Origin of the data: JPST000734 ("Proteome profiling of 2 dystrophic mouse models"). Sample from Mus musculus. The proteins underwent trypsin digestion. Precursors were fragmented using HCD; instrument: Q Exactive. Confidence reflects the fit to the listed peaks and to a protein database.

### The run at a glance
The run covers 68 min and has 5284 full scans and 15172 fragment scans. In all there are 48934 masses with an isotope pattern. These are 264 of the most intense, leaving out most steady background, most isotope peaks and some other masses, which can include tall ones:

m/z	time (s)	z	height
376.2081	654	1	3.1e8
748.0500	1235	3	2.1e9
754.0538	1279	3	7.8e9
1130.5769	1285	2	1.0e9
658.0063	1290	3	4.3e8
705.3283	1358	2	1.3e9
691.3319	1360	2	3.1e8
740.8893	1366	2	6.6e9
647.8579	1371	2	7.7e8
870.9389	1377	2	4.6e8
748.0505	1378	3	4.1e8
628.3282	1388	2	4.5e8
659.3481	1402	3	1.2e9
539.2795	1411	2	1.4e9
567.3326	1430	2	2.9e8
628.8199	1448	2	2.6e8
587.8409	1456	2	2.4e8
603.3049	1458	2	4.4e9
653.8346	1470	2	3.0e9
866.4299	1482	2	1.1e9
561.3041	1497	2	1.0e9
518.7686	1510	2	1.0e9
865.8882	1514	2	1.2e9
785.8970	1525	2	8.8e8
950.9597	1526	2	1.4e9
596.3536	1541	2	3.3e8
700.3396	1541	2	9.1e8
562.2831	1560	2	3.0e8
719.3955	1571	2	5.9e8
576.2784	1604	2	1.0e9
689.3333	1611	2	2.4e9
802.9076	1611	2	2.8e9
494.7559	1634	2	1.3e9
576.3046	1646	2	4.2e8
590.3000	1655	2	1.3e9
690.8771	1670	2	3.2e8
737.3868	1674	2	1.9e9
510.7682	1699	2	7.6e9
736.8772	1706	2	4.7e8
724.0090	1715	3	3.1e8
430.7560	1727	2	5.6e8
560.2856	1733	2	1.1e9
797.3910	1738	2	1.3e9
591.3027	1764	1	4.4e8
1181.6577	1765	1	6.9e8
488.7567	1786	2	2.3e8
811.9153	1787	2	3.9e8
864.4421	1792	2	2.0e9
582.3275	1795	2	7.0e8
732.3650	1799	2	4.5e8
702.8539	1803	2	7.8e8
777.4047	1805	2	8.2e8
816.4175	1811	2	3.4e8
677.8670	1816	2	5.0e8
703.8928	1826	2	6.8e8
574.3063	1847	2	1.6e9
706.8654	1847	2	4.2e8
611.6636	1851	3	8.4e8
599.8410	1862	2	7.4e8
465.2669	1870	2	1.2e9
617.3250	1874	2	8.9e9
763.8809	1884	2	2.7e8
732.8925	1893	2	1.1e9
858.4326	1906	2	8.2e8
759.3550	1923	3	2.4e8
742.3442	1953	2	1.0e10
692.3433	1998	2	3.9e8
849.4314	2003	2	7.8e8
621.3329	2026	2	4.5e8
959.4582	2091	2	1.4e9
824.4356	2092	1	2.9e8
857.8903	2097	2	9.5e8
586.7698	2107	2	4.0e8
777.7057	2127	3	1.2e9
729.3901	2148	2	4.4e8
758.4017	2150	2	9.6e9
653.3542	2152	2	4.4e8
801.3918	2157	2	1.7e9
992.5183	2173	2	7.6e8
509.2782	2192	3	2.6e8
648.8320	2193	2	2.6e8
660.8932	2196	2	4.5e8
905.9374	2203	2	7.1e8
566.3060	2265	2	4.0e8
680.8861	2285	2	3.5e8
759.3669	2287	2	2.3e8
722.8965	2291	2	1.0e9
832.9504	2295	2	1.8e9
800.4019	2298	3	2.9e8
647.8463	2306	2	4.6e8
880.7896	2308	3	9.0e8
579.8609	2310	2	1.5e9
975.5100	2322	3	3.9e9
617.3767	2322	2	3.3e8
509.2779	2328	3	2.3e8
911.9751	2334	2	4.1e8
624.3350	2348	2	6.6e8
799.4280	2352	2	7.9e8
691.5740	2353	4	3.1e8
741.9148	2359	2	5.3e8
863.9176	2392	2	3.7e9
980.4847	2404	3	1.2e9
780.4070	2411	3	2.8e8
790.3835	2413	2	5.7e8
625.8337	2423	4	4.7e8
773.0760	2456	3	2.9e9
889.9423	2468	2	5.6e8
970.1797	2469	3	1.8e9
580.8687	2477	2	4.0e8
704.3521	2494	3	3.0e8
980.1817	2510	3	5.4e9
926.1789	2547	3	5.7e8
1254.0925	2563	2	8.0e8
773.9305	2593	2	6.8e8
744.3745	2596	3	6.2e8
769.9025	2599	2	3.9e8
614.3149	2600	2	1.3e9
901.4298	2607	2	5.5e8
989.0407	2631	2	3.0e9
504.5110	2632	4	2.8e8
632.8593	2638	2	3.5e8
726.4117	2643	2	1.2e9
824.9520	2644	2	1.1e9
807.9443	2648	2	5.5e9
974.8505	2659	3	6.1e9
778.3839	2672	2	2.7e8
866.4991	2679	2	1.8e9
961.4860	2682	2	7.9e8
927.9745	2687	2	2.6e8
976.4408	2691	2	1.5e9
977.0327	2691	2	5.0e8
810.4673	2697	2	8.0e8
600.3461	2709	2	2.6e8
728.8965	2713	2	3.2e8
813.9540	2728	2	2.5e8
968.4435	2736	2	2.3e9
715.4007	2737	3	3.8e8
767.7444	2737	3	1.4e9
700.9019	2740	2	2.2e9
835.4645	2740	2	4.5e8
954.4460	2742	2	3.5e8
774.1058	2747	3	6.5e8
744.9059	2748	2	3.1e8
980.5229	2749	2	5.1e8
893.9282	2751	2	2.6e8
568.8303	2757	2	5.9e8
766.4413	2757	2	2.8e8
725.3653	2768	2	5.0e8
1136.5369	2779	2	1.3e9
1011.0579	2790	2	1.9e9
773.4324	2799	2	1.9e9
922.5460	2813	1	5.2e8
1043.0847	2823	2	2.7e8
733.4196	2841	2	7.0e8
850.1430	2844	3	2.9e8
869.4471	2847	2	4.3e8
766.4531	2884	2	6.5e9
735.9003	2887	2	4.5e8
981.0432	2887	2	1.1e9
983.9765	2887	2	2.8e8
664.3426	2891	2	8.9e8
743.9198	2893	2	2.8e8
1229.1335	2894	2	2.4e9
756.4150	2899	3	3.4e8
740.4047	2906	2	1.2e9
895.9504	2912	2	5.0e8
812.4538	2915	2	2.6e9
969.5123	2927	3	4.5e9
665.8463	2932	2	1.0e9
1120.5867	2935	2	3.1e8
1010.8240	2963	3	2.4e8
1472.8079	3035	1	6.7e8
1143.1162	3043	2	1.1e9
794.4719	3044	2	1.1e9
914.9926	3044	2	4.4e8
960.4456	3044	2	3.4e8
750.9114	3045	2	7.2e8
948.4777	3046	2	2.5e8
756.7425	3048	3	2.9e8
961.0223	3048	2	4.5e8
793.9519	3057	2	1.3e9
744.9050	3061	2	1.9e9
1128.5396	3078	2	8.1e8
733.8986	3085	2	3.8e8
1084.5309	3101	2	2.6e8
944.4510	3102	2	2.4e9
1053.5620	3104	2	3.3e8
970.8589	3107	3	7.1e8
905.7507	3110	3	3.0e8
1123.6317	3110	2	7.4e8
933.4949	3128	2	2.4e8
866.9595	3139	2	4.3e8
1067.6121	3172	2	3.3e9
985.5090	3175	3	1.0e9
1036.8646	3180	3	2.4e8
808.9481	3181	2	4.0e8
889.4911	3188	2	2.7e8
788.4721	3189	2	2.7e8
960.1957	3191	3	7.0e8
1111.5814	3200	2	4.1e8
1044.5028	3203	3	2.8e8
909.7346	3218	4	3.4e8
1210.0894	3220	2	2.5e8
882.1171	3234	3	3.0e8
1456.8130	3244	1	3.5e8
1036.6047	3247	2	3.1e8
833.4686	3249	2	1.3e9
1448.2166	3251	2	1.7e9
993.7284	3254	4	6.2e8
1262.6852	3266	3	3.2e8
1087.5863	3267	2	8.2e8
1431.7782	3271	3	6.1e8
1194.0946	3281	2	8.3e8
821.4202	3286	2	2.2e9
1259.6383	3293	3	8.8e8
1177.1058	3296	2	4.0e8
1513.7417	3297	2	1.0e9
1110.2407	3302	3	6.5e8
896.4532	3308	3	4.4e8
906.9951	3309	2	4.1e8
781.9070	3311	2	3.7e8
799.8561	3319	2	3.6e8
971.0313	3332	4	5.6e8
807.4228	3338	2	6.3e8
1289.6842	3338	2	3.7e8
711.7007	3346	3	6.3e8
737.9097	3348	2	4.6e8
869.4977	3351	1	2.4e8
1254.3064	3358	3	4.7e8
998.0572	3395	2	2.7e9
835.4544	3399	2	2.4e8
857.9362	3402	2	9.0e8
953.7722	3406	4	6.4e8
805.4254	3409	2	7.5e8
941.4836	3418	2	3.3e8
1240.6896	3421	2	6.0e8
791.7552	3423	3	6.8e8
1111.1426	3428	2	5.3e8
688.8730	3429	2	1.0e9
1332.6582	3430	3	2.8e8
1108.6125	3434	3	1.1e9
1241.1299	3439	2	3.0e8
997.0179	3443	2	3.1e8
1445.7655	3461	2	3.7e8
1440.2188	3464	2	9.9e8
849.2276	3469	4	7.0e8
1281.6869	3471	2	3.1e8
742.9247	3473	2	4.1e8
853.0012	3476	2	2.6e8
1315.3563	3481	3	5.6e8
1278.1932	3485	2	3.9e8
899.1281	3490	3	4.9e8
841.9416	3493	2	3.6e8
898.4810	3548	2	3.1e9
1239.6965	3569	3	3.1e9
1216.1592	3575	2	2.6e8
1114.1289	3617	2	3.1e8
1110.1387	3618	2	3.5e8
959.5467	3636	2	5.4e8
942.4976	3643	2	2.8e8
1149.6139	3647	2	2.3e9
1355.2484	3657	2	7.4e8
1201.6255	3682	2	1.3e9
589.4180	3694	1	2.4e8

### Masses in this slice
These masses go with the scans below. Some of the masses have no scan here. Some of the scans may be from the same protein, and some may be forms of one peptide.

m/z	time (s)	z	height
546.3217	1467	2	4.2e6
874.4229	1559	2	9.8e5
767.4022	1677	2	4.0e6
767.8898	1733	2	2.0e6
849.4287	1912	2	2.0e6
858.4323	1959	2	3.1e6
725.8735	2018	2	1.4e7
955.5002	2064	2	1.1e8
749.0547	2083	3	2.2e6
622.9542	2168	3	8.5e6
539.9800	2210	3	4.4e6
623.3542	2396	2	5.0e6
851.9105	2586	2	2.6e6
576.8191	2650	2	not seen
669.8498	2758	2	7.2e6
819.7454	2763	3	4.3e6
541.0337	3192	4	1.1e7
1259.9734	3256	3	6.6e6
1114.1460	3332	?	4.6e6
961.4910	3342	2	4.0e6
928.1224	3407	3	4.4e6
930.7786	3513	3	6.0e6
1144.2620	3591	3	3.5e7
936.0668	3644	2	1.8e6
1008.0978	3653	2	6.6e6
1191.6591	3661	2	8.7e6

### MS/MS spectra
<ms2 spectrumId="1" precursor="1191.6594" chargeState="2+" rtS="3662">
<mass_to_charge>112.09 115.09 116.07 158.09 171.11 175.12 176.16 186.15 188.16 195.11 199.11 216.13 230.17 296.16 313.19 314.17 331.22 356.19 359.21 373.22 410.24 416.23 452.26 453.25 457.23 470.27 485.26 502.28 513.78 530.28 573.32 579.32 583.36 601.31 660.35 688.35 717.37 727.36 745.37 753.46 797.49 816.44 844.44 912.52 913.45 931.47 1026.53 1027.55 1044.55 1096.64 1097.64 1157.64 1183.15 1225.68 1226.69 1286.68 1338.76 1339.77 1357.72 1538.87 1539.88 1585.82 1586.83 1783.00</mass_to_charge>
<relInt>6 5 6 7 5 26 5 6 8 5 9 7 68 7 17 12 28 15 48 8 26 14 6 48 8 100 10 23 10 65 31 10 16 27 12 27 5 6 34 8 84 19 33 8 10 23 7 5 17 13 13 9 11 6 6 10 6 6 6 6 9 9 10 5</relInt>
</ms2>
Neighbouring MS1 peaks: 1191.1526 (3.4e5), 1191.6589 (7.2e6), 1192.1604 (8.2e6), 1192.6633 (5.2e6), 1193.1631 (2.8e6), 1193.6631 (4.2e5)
Suggested sequence: (+229.16)-EGNASGVSLLEALDTILPPTR
Match confidence: confident
Interpreted peaks:
112.09 → R-NH3 immonium
158.09 → y1-NH3
171.11 → int PT-CO
175.12 → y1
195.11 → int PP
199.11 → int PT
230.17 → tag ion
296.16 → int PPT
314.17 → int LEA
331.22 → a1
356.19 → y3-NH3
359.21 → b1
373.22 → y3
416.23 → b2
452.26 → y4-H2O
453.25 → y4-NH3
470.27 → y4
502.28 → a3
530.28 → b3
573.32 → a4
583.36 → y5
601.31 → b4
660.35 → a5
688.35 → b5
717.37 → a6
727.36 → b6-H2O
745.37 → b6
797.49 → y7
816.44 → a7
844.44 → b7
912.52 → y8
913.45 → b8-H2O
931.47 → b8
1044.55 → b9
1096.64 → y10
1097.64 → y10 isotope
1157.64 → b10
1183.15 → precursor-NH3++
1225.68 → y11
1226.69 → y11 isotope
1286.68 → b11
1338.76 → y12
1339.77 → y12 isotope
1357.72 → b12
1538.87 → y14
1539.88 → y14 isotope
1585.82 → b14
1586.83 → b14 isotope

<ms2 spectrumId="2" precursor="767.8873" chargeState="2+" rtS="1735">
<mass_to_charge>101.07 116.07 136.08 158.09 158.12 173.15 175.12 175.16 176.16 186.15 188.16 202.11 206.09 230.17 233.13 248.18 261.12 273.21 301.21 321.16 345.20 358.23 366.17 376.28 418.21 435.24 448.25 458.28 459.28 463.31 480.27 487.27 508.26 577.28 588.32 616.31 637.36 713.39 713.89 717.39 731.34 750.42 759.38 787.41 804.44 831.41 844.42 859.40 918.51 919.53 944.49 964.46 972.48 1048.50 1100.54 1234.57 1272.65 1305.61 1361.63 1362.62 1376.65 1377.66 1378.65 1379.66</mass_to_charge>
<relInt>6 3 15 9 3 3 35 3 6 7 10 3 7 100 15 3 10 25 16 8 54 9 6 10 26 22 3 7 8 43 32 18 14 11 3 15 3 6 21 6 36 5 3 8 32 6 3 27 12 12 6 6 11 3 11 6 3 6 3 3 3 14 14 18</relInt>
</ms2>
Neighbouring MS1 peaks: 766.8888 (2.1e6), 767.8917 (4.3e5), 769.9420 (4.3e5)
Suggested sequence: (+229.16)-AGEEDQLQPYR
Match confidence: confident
Interpreted peaks:
101.07 → Q immonium
136.08 → Y immonium
158.09 → y1-NH3
175.12 → y1
230.17 → tag ion
233.13 → int PY-CO
261.12 → int PY
273.21 → a1
301.21 → b1
321.16 → y2-NH3
358.23 → b2
418.21 → y3-NH3
435.24 → y3
459.28 → a3
487.27 → b3
588.32 → a4
616.31 → b4
731.34 → b5
759.38 → precursor-NH3++
787.41 → y6-NH3
804.44 → y6
831.41 → a6
859.40 → b6
944.49 → a7
972.48 → b7
1048.50 → y8
1100.54 → b8
1234.57 → y10

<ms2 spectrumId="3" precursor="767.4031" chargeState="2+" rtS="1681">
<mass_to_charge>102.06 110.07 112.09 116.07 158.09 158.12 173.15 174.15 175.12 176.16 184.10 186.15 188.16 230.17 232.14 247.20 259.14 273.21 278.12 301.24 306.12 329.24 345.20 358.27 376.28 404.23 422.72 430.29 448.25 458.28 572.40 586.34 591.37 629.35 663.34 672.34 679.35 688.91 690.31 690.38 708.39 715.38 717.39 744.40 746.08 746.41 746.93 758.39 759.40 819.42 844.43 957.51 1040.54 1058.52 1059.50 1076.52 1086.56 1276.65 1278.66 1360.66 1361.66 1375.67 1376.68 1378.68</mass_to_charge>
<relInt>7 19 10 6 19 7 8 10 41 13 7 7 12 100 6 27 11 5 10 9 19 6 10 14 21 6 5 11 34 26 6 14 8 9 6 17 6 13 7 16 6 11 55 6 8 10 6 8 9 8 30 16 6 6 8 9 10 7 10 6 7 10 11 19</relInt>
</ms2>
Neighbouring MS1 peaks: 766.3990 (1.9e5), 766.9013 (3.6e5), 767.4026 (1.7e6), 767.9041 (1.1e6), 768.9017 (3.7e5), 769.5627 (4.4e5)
Suggested sequence: (+229.16)-K(+100.02)QEELETATR
Match confidence: fairly confident
Interpreted peaks:
102.06 → E immonium
112.09 → R-NH3 immonium
158.09 → y1-NH3
175.12 → y1
230.17 → tag ion
259.14 → y2-NH3
430.29 → a1
448.25 → y4
458.28 → b1
586.34 → b2
690.38 → y6
715.38 → b3
758.39 → precursor-H2O++
819.42 → y7
844.43 → b4
957.51 → b5
1058.52 → y9-H2O
1059.50 → y9-NH3
1076.52 → y9
1086.56 → b6

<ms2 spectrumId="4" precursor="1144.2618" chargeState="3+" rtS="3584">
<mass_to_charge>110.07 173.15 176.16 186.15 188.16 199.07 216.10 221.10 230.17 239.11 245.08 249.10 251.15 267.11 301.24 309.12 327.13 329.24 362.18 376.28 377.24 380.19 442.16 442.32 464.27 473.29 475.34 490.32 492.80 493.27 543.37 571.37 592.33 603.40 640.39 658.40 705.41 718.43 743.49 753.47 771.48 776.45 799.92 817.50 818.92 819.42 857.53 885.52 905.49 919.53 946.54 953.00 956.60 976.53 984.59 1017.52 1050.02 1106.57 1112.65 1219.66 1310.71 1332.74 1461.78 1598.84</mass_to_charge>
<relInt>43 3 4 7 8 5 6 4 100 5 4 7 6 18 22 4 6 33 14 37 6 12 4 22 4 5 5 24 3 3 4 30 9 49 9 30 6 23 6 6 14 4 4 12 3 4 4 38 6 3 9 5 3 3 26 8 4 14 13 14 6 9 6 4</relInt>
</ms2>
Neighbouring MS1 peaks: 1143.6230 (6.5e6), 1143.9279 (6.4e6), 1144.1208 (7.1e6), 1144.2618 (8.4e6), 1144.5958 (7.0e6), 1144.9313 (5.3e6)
Suggested sequence: (+229.16)-VLESINVQM(+15.99)DENTLHEILC(+57.02)EVDLNK(+229.16) selected as M+1
Match confidence: fairly confident
Interpreted peaks:
110.07 → H immonium
216.10 → int NT
230.17 → tag ion
239.11 → int HE-CO
245.08 → int DE
249.10 → int HE-H2O
251.15 → int LH
267.11 → int HE
301.24 → a1
329.24 → b1
362.18 → int LHE-H2O
376.28 → y1
380.19 → int LHE
442.32 → b2
473.29 → y2-NH3
490.32 → y2
493.27 → int LHEI
543.37 → a3
571.37 → b3
603.40 → y3
640.39 → b4-H2O
658.40 → b4
718.43 → y4
743.49 → a5
753.47 → b5-H2O
771.48 → b5
799.92 → y11++
817.50 → y5
857.53 → a6
885.52 → b6
946.54 → y6
956.60 → a7
984.59 → b7
1106.57 → y7
1112.65 → b8
1219.66 → y8
1310.71 → b10-CH4SO
1332.74 → y9
1461.78 → y10
1598.84 → y11

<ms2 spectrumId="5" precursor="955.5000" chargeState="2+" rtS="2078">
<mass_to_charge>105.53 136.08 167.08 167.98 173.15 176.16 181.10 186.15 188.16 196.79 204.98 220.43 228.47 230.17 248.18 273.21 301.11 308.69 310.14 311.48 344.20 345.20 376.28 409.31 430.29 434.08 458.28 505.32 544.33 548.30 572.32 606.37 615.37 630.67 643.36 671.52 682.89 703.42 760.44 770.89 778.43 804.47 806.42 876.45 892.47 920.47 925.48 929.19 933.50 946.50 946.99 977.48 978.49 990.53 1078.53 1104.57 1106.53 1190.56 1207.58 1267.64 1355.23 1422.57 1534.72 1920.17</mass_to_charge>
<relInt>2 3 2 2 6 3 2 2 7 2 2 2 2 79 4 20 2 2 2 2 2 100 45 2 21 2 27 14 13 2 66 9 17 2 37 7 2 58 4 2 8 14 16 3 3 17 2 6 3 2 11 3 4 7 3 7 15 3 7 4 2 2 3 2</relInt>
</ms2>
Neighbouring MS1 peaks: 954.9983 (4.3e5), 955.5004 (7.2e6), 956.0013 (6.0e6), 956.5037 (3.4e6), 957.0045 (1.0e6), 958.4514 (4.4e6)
Suggested sequence: (+229.16)-DINAYNGETPTEK(+229.16)
Match confidence: confident
Interpreted peaks:
136.08 → Y immonium
230.17 → tag ion
301.11 → int NGE
345.20 → b1
376.28 → y1
430.29 → a2
458.28 → b2
505.32 → y2
544.33 → a3
572.32 → b3
606.37 → y3
615.37 → a4
643.36 → b4
703.42 → y4
778.43 → a5
804.47 → y5
806.42 → b5
892.47 → a6
920.47 → b6
933.50 → y6
946.50 → precursor-H2O++
946.99 → precursor-NH3++
977.48 → b7
978.49 → b7 isotope
990.53 → y7
1104.57 → y8
1106.53 → b8
1190.56 → b9-NH3
1207.58 → b9
1267.64 → y9
1534.72 → b12

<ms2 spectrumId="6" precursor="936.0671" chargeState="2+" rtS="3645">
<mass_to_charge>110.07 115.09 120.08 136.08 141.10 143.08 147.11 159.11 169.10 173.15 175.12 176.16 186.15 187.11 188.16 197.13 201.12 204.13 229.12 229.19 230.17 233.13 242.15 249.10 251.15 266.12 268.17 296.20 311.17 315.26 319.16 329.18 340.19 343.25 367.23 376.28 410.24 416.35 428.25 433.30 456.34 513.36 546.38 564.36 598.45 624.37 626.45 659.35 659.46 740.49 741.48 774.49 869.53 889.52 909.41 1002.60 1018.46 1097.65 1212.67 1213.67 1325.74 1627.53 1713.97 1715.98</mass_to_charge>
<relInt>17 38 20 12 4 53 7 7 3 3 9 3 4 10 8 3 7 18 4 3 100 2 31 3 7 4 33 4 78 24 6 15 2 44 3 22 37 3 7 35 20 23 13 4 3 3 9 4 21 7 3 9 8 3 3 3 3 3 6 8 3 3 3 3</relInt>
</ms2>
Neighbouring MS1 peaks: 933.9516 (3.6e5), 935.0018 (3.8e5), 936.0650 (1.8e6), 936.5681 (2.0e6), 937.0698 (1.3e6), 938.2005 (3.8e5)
Suggested sequence: (+229.16)-LLGLNELDDLLGK(+229.16)
Match confidence: confident
Interpreted peaks:
230.17 → tag ion
315.26 → a1
343.25 → b1
376.28 → y1
433.30 → y2
456.34 → b2
513.36 → b3
546.38 → y3
598.45 → a4
626.45 → b4
659.46 → y4
740.49 → b5
774.49 → y5
869.53 → b6
889.52 → y6
1002.60 → y7
1097.65 → b8
1212.67 → b9
1213.67 → b9 isotope
1325.74 → b10

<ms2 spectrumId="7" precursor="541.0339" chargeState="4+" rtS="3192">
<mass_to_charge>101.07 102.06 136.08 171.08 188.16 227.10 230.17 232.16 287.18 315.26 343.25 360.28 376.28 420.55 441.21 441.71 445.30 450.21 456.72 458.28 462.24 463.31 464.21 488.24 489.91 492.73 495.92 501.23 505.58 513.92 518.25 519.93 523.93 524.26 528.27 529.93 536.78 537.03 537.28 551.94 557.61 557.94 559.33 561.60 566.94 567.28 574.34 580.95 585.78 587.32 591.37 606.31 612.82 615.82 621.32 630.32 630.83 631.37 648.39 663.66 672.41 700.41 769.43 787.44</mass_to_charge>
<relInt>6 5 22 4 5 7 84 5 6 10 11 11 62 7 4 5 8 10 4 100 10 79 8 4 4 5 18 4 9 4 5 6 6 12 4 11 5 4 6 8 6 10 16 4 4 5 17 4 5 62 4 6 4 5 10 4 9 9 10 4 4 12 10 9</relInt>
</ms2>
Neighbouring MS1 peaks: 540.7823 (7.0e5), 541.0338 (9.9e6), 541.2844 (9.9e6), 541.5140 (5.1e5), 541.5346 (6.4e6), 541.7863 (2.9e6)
Suggested sequence: (+229.16)-IDELSLYSVPEGQSK(+229.16) with a calcium ion in place of two protons (+37.947 Da); the site is not settled
Match confidence: fairly confident
Interpreted peaks:
101.07 → Q immonium
102.06 → E immonium
136.08 → Y immonium
230.17 → tag ion
232.16 → y2++
287.18 → y3-H2O++
315.26 → a1
343.25 → b1
376.28 → y1
445.30 → y2-H2O
456.72 → y6++
458.28 → b2
463.31 → y2
536.78 → precursor-NH3++++
537.03 → precursor-NH3++++ isotope
537.28 → precursor-NH3++++ 2nd isotope
559.33 → a3
574.34 → y3-NH3
587.32 → b3
591.37 → y3
631.37 → y4-NH3
648.39 → y4
672.41 → a4
700.41 → b4
769.43 → b5-H2O
787.44 → b5

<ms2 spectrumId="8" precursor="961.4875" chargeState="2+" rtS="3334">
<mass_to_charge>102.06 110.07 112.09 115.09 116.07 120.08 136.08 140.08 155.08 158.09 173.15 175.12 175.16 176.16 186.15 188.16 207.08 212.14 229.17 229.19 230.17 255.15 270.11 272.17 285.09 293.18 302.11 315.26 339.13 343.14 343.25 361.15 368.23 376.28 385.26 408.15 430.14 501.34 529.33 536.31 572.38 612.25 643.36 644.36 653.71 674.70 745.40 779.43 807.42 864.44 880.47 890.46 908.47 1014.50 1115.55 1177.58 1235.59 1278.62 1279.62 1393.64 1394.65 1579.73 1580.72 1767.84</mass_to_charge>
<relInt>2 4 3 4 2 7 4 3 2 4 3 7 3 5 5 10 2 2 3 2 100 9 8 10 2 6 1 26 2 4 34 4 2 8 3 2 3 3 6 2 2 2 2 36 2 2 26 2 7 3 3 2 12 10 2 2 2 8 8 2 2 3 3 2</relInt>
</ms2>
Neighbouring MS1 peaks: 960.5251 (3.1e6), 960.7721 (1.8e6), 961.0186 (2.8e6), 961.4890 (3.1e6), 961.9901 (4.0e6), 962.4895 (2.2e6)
Suggested sequence: (+229.16)-IWDYTPGDC(+57.02)SILPR
Match confidence: confident
Interpreted peaks:
112.09 → R-NH3 immonium
136.08 → Y immonium
155.08 → int PG
158.09 → y1-NH3
175.12 → y1
230.17 → tag ion
255.15 → y2-NH3
270.11 → int PGD
272.17 → y2
302.11 → int WD
315.26 → a1
343.14 → int C(+57.02)SI-H2O
343.25 → b1
361.15 → int C(+57.02)SI
368.23 → y3-NH3
385.26 → y3
430.14 → int PGDC(+57.02)
501.34 → a2
529.33 → b2
644.36 → b3
745.40 → y6
779.43 → a4
807.42 → b4
880.47 → a5
890.46 → b5-H2O
908.47 → b5
1014.50 → y9
1115.55 → y10
1177.58 → b8
1278.62 → y11
1279.62 → y11 isotope
1393.64 → y12
1394.65 → y12 isotope
1579.73 → y13
1580.72 → y13 isotope

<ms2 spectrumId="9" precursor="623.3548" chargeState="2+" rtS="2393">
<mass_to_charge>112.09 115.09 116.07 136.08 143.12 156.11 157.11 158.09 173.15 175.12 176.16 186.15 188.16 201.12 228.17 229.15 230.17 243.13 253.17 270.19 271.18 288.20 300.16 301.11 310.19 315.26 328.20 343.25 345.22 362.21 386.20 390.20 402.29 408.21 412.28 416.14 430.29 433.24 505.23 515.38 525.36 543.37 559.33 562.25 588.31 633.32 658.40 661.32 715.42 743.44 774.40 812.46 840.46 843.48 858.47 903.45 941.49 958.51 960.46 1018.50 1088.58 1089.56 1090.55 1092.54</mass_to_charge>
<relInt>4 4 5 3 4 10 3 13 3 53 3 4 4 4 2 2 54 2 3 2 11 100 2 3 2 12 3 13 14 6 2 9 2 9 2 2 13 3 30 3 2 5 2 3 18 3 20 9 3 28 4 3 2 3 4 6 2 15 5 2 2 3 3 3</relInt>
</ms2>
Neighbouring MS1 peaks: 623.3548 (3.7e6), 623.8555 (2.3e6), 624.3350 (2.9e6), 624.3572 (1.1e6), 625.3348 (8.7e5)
Suggested sequence: (+229.16)-ISIDGQDIR
Match confidence: confident
Interpreted peaks:
112.09 → R-NH3 immonium
157.11 → y1-H2O
158.09 → y1-NH3
175.12 → y1
201.12 → int SI
230.17 → tag ion
270.19 → y2-H2O
271.18 → y2-NH3
288.20 → y2
301.11 → int DGQ
315.26 → a1
343.25 → b1
386.20 → y3-NH3
402.29 → a2
412.28 → b2-H2O
416.14 → int DGQD
430.29 → b2
515.38 → a3
525.36 → b3-H2O
543.37 → b3
588.31 → y5
658.40 → b4
715.42 → b5
843.48 → b6
903.45 → y8
958.51 → b7

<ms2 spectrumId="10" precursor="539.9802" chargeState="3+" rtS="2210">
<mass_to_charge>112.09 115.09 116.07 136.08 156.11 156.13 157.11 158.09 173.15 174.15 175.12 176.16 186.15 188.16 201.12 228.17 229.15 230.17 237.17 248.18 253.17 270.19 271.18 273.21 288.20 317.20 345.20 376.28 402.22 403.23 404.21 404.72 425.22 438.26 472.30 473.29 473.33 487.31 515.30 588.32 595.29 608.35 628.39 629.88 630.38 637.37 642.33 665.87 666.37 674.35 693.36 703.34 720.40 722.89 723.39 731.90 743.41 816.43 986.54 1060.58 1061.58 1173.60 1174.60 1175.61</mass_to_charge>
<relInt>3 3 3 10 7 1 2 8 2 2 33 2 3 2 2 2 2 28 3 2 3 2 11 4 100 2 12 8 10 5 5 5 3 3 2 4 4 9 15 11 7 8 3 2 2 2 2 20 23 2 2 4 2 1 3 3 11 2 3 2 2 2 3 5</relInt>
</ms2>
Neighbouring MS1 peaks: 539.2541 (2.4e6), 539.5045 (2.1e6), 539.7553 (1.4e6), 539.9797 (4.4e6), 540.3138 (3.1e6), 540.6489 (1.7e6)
Suggested sequence: (+229.16)-DGIIDK(+229.16)DDLR
Match confidence: leaning
Interpreted peaks:
112.09 → R-NH3 immonium
157.11 → y1-H2O
158.09 → y1-NH3
175.12 → y1
230.17 → tag ion
270.19 → y2-H2O
271.18 → y2-NH3
288.20 → y2
317.20 → a1
345.20 → b1
402.22 → b2
403.23 → y3
438.26 → y5++
473.29 → int DK(+229.16)
487.31 → a3
515.30 → b3
588.32 → int DK(+229.16)D
608.35 → b7++
628.39 → b4
637.37 → y9++
665.87 → b8++
666.37 → b8++ isotope
703.34 → int DK(+229.16)DD
743.41 → b5

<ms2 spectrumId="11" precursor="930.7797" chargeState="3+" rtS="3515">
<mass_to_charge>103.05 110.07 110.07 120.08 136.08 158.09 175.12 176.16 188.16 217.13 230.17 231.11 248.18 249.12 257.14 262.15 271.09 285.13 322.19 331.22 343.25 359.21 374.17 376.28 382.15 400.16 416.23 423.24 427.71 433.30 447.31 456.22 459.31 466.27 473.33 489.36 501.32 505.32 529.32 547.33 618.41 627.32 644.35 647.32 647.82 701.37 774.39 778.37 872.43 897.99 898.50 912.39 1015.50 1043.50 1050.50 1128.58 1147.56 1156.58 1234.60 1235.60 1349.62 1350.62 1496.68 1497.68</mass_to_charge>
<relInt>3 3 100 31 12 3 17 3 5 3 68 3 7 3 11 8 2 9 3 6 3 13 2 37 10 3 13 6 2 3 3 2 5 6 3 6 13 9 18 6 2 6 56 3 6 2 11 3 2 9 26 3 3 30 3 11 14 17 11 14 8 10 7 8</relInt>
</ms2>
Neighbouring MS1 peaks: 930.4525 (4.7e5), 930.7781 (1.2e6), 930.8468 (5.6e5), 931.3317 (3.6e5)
Suggested sequence: (+229.16)-EGLN(+0.98)GGGGGGGIHFDSPFEFGFTFR selected as M+1
Match confidence: fairly confident
Interpreted peaks:
110.07 → H immonium
120.08 → F immonium
158.09 → y1-NH3
175.12 → y1
230.17 → tag ion
231.11 → int FT-H2O
249.12 → int FT
257.14 → int HF-CO
285.13 → int HF
322.19 → y2
331.22 → a1
359.21 → b1
374.17 → int PFE
400.16 → int HFD
416.23 → b2
423.24 → y3
501.32 → a3
529.32 → b3
627.32 → y5
644.35 → b4
647.32 → b13++
647.82 → b13++ isotope
701.37 → b5
774.39 → y6
778.37 → b15++
872.43 → b8
1015.50 → a11
1043.50 → b11
1050.50 → y8
1128.58 → a12
1147.56 → y9
1156.58 → b12
1234.60 → y10
1235.60 → y10 isotope
1349.62 → y11
1350.62 → y11 isotope
1496.68 → y12
1497.68 → y12 isotope

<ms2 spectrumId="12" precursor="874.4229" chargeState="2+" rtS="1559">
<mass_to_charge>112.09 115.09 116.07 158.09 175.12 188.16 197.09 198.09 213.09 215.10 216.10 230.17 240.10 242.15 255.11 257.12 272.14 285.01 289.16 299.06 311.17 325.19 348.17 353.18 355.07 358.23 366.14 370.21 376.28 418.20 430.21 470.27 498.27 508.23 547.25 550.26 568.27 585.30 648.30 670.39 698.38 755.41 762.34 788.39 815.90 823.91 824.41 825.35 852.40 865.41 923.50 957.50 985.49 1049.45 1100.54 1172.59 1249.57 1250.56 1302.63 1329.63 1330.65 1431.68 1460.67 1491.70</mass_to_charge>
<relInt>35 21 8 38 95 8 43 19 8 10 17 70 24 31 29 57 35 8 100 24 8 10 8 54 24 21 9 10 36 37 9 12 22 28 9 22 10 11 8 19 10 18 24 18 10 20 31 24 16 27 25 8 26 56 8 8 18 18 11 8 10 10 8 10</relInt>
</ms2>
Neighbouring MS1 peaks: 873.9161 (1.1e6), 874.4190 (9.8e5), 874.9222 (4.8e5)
Suggested sequence: (+229.16)-M(+31.99)DSTEPAYSEK(+229.16)
Match confidence: doubtful
Interpreted peaks:
230.17 → tag ion
376.28 → y1
508.23 → b2
755.41 → y4
825.35 → b5
923.50 → y6

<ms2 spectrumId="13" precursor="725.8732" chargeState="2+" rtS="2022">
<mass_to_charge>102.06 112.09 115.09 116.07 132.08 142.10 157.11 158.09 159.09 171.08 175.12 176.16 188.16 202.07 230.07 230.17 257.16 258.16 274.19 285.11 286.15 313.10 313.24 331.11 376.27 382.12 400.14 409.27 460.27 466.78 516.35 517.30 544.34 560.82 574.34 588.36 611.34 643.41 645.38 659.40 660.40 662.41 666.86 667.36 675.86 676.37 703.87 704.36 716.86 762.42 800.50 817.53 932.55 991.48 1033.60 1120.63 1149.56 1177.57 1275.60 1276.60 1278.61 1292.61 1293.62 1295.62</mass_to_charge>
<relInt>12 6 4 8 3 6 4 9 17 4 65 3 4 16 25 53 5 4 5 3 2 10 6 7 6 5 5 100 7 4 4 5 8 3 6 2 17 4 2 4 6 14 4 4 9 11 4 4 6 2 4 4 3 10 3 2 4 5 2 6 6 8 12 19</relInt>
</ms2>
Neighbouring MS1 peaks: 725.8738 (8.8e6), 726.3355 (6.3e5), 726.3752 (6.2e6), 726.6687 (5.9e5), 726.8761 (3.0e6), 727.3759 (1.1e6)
Suggested sequence: none found

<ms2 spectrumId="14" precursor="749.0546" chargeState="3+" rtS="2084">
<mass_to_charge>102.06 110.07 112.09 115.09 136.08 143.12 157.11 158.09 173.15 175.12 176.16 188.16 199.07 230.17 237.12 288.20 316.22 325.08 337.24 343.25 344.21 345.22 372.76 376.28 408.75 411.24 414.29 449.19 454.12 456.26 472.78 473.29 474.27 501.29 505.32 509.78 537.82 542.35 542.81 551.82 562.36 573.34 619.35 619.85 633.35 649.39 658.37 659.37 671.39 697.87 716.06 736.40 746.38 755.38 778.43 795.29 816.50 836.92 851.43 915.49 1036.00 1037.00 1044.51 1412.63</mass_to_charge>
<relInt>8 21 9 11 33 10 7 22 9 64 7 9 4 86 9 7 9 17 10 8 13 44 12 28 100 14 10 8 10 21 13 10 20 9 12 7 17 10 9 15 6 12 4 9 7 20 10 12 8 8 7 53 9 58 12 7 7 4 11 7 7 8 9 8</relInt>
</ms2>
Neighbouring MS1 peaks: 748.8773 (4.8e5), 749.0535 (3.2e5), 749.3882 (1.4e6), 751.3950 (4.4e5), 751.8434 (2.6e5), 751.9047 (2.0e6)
Suggested sequence: (+229.16)-NK(+229.16)DQGTYEDYVEGLR
Match confidence: confident
Interpreted peaks:
102.06 → E immonium
112.09 → R-NH3 immonium
136.08 → Y immonium
157.11 → y1-H2O
158.09 → y1-NH3
175.12 → y1
230.17 → tag ion
288.20 → y2
316.22 → a1
344.21 → b1
345.22 → y3
408.75 → b3++
456.26 → y4-H2O
472.78 → b4++
473.29 → int K(+229.16)D
474.27 → y4
501.29 → b5++
542.81 → b6-H2O++
551.82 → b6++
573.34 → y5
633.35 → b7++
658.37 → int K(+229.16)DQG
697.87 → b8++
736.40 → y6
746.38 → b9-H2O++
755.38 → b9++
816.50 → b3
836.92 → b10++
851.43 → y7
1412.63 → y12-NH3

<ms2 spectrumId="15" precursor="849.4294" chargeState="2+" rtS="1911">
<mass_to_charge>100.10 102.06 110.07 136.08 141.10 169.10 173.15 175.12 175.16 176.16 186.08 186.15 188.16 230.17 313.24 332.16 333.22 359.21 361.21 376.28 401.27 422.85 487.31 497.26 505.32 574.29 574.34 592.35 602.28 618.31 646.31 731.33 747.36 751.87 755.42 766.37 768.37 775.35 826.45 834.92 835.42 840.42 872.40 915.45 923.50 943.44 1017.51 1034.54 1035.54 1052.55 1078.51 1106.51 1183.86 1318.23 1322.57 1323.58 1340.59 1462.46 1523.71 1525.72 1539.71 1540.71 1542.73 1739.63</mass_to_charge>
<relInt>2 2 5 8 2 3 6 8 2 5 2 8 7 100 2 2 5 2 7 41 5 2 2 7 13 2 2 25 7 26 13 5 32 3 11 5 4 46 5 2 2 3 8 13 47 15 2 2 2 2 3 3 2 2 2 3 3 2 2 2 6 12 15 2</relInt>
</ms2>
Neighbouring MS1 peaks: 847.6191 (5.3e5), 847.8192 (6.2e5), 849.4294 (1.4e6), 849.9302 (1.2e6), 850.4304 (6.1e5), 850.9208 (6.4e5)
Suggested sequence: (+229.16)-MD(-18.01)STEPAYSEK(+229.16)
Match confidence: leaning
Next best: (+229.16)-MDS(-18.01)TEPAYSEK(+229.16) (doubtful); (+229.16)-MDST(-18.01)EPAYSEK(+229.16) (doubtful)
Interpreted peaks under the best match:
102.06 → E immonium
136.08 → Y immonium
141.10 → int PA-CO
169.10 → int PA
230.17 → tag ion
332.16 → int PAY
333.22 → a1
361.21 → b1
376.28 → y1
487.31 → y2-H2O
505.32 → y2
574.34 → y3-H2O
592.35 → y3
618.31 → a4
646.31 → b4
747.36 → a5
755.42 → y4
775.35 → b5
826.45 → y5
840.42 → precursor-H2O++
872.40 → b6
915.45 → a7
923.50 → y6
943.44 → b7
1034.54 → y7-H2O
1035.54 → y7-H2O isotope
1052.55 → y7
1078.51 → a8
1106.51 → b8
1322.57 → b10
1323.58 → b10 isotope

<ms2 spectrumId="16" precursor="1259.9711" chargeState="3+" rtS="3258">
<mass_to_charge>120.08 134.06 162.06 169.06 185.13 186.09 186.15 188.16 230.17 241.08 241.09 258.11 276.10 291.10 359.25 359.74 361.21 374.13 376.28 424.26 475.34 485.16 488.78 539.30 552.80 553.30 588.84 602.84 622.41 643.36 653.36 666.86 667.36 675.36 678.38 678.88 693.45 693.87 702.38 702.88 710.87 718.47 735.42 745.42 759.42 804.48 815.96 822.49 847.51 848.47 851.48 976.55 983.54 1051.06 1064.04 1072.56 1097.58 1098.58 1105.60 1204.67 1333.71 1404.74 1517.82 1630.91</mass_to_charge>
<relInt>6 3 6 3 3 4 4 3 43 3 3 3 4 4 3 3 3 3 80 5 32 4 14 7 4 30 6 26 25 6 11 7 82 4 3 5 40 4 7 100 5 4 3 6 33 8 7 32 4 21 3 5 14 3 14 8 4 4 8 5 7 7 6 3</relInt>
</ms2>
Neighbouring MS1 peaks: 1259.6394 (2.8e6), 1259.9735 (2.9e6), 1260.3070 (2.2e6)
Suggested sequence: none found

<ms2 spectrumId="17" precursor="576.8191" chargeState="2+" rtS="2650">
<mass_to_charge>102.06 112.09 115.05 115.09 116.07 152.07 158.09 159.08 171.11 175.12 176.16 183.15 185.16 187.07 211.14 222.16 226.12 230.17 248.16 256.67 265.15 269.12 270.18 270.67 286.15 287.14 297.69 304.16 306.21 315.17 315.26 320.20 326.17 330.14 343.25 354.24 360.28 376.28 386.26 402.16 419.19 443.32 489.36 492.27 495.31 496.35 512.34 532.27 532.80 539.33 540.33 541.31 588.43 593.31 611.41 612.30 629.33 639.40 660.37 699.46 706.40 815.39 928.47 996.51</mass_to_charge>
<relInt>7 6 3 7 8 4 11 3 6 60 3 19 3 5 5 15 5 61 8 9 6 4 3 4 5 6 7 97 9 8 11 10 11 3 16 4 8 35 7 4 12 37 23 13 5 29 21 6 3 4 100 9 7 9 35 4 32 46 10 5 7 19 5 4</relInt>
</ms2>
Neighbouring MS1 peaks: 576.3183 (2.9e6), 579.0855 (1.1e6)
Suggested sequence: (+229.16)-FDTLVGDR selected as M+1
Match confidence: tentative
Interpreted peaks:
112.09 → R-NH3 immonium
158.09 → y1-NH3
175.12 → y1
230.17 → tag ion
330.14 → y3-NH3
492.27 → b2
541.31 → y5-H2O
593.31 → b3
660.37 → y6
706.40 → b4

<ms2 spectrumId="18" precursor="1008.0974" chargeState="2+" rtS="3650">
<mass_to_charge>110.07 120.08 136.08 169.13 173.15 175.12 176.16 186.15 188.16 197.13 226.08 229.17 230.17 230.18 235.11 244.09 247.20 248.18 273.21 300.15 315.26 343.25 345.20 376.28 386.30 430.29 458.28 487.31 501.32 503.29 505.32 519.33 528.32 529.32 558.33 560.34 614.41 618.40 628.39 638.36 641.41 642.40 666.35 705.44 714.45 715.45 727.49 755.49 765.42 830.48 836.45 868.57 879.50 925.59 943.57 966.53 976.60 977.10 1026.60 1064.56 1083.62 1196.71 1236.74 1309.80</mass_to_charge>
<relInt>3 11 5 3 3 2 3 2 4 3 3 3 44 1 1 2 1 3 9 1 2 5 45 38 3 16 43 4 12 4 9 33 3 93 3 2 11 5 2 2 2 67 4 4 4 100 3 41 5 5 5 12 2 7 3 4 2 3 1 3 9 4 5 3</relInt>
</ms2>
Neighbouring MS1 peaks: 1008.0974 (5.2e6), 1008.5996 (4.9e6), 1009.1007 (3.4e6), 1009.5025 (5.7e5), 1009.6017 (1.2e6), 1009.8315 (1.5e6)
Suggested sequence: (+229.16)-DLAILLGM(+15.99)LDPVE(+14.02)K(+229.16)
Match confidence: fairly confident
Interpreted peaks:
169.13 → int PV-CO
197.13 → int PV
230.17 → tag ion
345.20 → b1
376.28 → y1
430.29 → a2
458.28 → b2
501.32 → a3
519.33 → y2
529.32 → b3
614.41 → a4
618.40 → y3
642.40 → b4
715.45 → y4
727.49 → a5
755.49 → b5
830.48 → y5
868.57 → b6
925.59 → b7
943.57 → y6
1026.60 → y7-CH4SO
1083.62 → y8-CH4SO
1196.71 → y9-CH4SO
1236.74 → b10-CH4SO
1309.80 → y10-CH4SO

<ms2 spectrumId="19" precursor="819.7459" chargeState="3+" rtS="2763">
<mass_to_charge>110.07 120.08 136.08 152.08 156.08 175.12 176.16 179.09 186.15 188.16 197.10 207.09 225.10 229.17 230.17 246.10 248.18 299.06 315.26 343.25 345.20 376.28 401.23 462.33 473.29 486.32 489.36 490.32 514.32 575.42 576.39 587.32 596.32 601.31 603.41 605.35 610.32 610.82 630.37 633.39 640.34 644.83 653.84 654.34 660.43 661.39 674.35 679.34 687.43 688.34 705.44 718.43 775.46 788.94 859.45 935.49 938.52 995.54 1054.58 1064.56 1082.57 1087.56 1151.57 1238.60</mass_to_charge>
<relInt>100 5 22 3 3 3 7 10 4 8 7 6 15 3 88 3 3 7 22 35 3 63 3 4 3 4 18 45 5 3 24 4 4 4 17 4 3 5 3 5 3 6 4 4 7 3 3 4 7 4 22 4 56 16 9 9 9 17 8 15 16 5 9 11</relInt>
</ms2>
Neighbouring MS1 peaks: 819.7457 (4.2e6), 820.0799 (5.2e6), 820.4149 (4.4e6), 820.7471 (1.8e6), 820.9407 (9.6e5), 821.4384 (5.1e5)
Suggested sequence: (+229.16)-IFLGDYGSHSSEDDESIK(+229.16)
Match confidence: confident
Interpreted peaks:
110.07 → H immonium
120.08 → F immonium
136.08 → Y immonium
197.10 → int SH-CO
207.09 → int SH-H2O
225.10 → int SH
230.17 → tag ion
315.26 → a1
343.25 → b1
376.28 → y1
462.33 → a2
489.36 → y2
490.32 → b2
575.42 → a3
576.39 → y3
601.31 → b9-H2O++
603.41 → b3
610.32 → b9++
610.82 → b9++ isotope
644.83 → b10-H2O++
653.84 → b10++
654.34 → b10++ isotope
660.43 → b4
687.43 → y4-H2O
705.44 → y4
775.46 → b5
935.49 → y6
938.52 → b6
995.54 → b7
1054.58 → a8
1064.56 → b8-H2O
1082.57 → b8
1151.57 → y8
1238.60 → y9

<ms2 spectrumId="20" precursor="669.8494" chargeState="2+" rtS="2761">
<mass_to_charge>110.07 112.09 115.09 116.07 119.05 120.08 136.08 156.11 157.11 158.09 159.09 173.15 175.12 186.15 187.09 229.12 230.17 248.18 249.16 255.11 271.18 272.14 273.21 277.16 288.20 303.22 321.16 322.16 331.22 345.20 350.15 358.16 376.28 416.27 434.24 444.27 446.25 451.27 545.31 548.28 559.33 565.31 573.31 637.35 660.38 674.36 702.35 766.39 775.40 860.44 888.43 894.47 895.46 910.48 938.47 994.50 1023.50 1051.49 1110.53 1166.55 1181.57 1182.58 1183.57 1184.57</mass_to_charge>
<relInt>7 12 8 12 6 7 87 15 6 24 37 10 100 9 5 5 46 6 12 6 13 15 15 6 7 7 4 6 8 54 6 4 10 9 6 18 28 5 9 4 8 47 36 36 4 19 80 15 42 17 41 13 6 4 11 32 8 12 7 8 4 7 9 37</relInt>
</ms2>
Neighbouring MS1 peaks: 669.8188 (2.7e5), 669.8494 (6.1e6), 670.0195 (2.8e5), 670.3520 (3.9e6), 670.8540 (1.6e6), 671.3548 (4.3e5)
Suggested sequence: (+229.16)-DVEEWYIR
Match confidence: confident
Interpreted peaks:
112.09 → R-NH3 immonium
136.08 → Y immonium
157.11 → y1-H2O
158.09 → y1-NH3
159.09 → W immonium
175.12 → y1
229.12 → int VE
230.17 → tag ion
249.16 → int YI-CO
271.18 → y2-NH3
277.16 → int YI
288.20 → y2
322.16 → int WY-CO
345.20 → b1
350.15 → int WY
358.16 → int VEE
416.27 → a2
434.24 → y3-NH3
444.27 → b2
451.27 → y3
545.31 → a3
573.31 → b3
637.35 → y4
674.36 → a4
702.35 → b4
766.39 → y5
860.44 → a5
888.43 → b5
994.50 → y7
1023.50 → a6
1051.49 → b6

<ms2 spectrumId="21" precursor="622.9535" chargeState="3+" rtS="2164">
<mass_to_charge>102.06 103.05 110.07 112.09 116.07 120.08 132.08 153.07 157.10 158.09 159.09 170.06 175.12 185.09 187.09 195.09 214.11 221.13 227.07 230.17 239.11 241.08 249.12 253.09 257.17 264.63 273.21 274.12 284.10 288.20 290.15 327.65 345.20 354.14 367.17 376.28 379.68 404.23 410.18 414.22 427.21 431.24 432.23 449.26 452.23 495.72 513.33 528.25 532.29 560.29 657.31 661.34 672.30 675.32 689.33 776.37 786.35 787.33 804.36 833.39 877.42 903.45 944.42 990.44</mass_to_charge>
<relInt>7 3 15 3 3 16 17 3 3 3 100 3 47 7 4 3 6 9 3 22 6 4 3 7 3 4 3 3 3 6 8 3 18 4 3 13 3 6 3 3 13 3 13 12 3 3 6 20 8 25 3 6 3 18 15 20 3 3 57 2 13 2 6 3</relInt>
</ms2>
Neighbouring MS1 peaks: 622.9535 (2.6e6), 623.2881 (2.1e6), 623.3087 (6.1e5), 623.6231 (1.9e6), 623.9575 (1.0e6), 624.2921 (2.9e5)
Suggested sequence: (+229.16)-DSQEDWTTFTHDR
Match confidence: confident
Interpreted peaks:
102.06 → E immonium
110.07 → H immonium
112.09 → R-NH3 immonium
120.08 → F immonium
158.09 → y1-NH3
159.09 → W immonium
175.12 → y1
214.11 → y3++
221.13 → int TF-CO
230.17 → tag ion
239.11 → int TH
249.12 → int TF
253.09 → int HD
264.63 → y4++
290.15 → y2
345.20 → b1
354.14 → int THD
379.68 → y6-H2O++
404.23 → a2
410.18 → y3-NH3
414.22 → b2-H2O
427.21 → y3
432.23 → b2
528.25 → y4
532.29 → a3
560.29 → b3
657.31 → y5-H2O
661.34 → a4
672.30 → b4-NH3
675.32 → y5
689.33 → b4
776.37 → y6
786.35 → b5-H2O
787.33 → b5-NH3
804.36 → b5
877.42 → y7
990.44 → b6

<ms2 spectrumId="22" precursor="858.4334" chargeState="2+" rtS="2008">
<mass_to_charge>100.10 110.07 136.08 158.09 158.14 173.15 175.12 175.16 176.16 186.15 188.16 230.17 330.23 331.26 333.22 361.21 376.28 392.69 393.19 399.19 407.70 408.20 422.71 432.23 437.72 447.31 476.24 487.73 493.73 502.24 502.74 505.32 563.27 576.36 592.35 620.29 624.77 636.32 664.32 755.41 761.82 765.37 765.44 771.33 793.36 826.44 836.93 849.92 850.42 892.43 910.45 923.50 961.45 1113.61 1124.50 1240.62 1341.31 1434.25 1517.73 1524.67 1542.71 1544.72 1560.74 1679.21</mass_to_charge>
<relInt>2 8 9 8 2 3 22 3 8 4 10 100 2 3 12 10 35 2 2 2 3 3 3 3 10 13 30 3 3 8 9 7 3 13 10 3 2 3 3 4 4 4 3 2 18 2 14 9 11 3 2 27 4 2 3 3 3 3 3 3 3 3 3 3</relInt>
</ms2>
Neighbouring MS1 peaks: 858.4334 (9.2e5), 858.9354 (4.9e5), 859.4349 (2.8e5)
Suggested sequence: (+229.16)-MDSTEPAYSEK(+229.16)
Match confidence: confident
Interpreted peaks:
136.08 → Y immonium
230.17 → tag ion
333.22 → a1
361.21 → b1
376.28 → y1
476.24 → b2
505.32 → y2
563.27 → b3
592.35 → y3
664.32 → b4
755.41 → y4
765.37 → a5
793.36 → b5
849.92 → precursor-NH3++
850.42 → precursor-NH3++ isotope
923.50 → y6
961.45 → b7
1240.62 → y9

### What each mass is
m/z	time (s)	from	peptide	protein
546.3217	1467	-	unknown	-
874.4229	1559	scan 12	(+229.16)-M(+31.99)DSTEPAYSEK(+229.16) (only a guess)	Eef1a2, if the peptide is right
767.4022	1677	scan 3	(+229.16)-K(+100.02)QEELETATR	Gpd2
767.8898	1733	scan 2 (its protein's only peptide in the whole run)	(+229.16)-AGEEDQLQPYR	Pnpla2 (rests on one peptide)
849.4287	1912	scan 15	(+229.16)-MD(-18.01)STEPAYSEK(+229.16) (site uncertain)	Eef1a2
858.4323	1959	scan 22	(+229.16)-MDSTEPAYSEK(+229.16)	Eef1a2
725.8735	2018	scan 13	unknown	-
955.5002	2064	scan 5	(+229.16)-DINAYNGETPTEK(+229.16)	Prdx6
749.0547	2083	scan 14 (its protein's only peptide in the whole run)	(+229.16)-NK(+229.16)DQGTYEDYVEGLR	Myl6 (rests on one peptide)
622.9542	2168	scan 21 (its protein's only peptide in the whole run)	(+229.16)-DSQEDWTTFTHDR	Inppl1 (rests on one peptide)
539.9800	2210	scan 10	(+229.16)-DGIIDK(+229.16)DDLR (uncertain)	-
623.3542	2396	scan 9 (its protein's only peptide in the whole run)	(+229.16)-ISIDGQDIR	Abcb4 (rests on one peptide)
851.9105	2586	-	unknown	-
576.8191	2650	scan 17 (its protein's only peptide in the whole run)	(+229.16)-FDTLVGDR selected as M+1 (only a guess)	Abcb4, if the peptide is right (rests on one peptide)
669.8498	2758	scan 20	(+229.16)-DVEEWYIR	-
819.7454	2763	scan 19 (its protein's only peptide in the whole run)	(+229.16)-IFLGDYGSHSSEDDESIK(+229.16)	Abca5 (rests on one peptide)
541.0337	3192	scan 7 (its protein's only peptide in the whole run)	(+229.16)-IDELSLYSVPEGQSK(+229.16) plus a calcium ion in place of two protons (+37.947 Da), site not determined	Apoo (rests on one peptide)
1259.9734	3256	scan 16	unknown	-
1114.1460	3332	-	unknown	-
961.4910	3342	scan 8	(+229.16)-IWDYTPGDC(+57.02)SILPR	Sorbs1
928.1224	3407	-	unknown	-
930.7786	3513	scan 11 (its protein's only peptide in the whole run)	(+229.16)-EGLN(+0.98)GGGGGGGIHFDSPFEFGFTFR selected as M+1	Dnajb6 (rests on one peptide)
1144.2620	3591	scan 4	(+229.16)-VLESINVQM(+15.99)DENTLHEILC(+57.02)EVDLNK(+229.16) selected as M+1	Gpd2
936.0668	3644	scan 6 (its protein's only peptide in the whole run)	(+229.16)-LLGLNELDDLLGK(+229.16)	Pkp4 (rests on one peptide)
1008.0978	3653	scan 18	(+229.16)-DLAILLGM(+15.99)LDPVE(+14.02)K(+229.16)	Prdx6
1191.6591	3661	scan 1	(+229.16)-EGNASGVSLLEALDTILPPTR	Eef1a2

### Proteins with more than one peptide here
- Scans 1, 15 and 22: 2 peptides of Elongation factor 1-alpha 2 (Eef1a2, P62631). These scans cover residues 155-165 and 220-240 of its 463 residues. Scan 12 may belong here too.
- Scans 3 and 4: 2 peptides of Glycerol-3-phosphate dehydrogenase, mitochondrial (Gpd2, Q64521). These scans cover residues 588-597 and 651-675 of its 727 residues.
- Scans 5 and 18: 2 peptides of Peroxiredoxin-6 (Prdx6, O08709). These scans cover residues 85-97 and 109-122 of its 224 residues.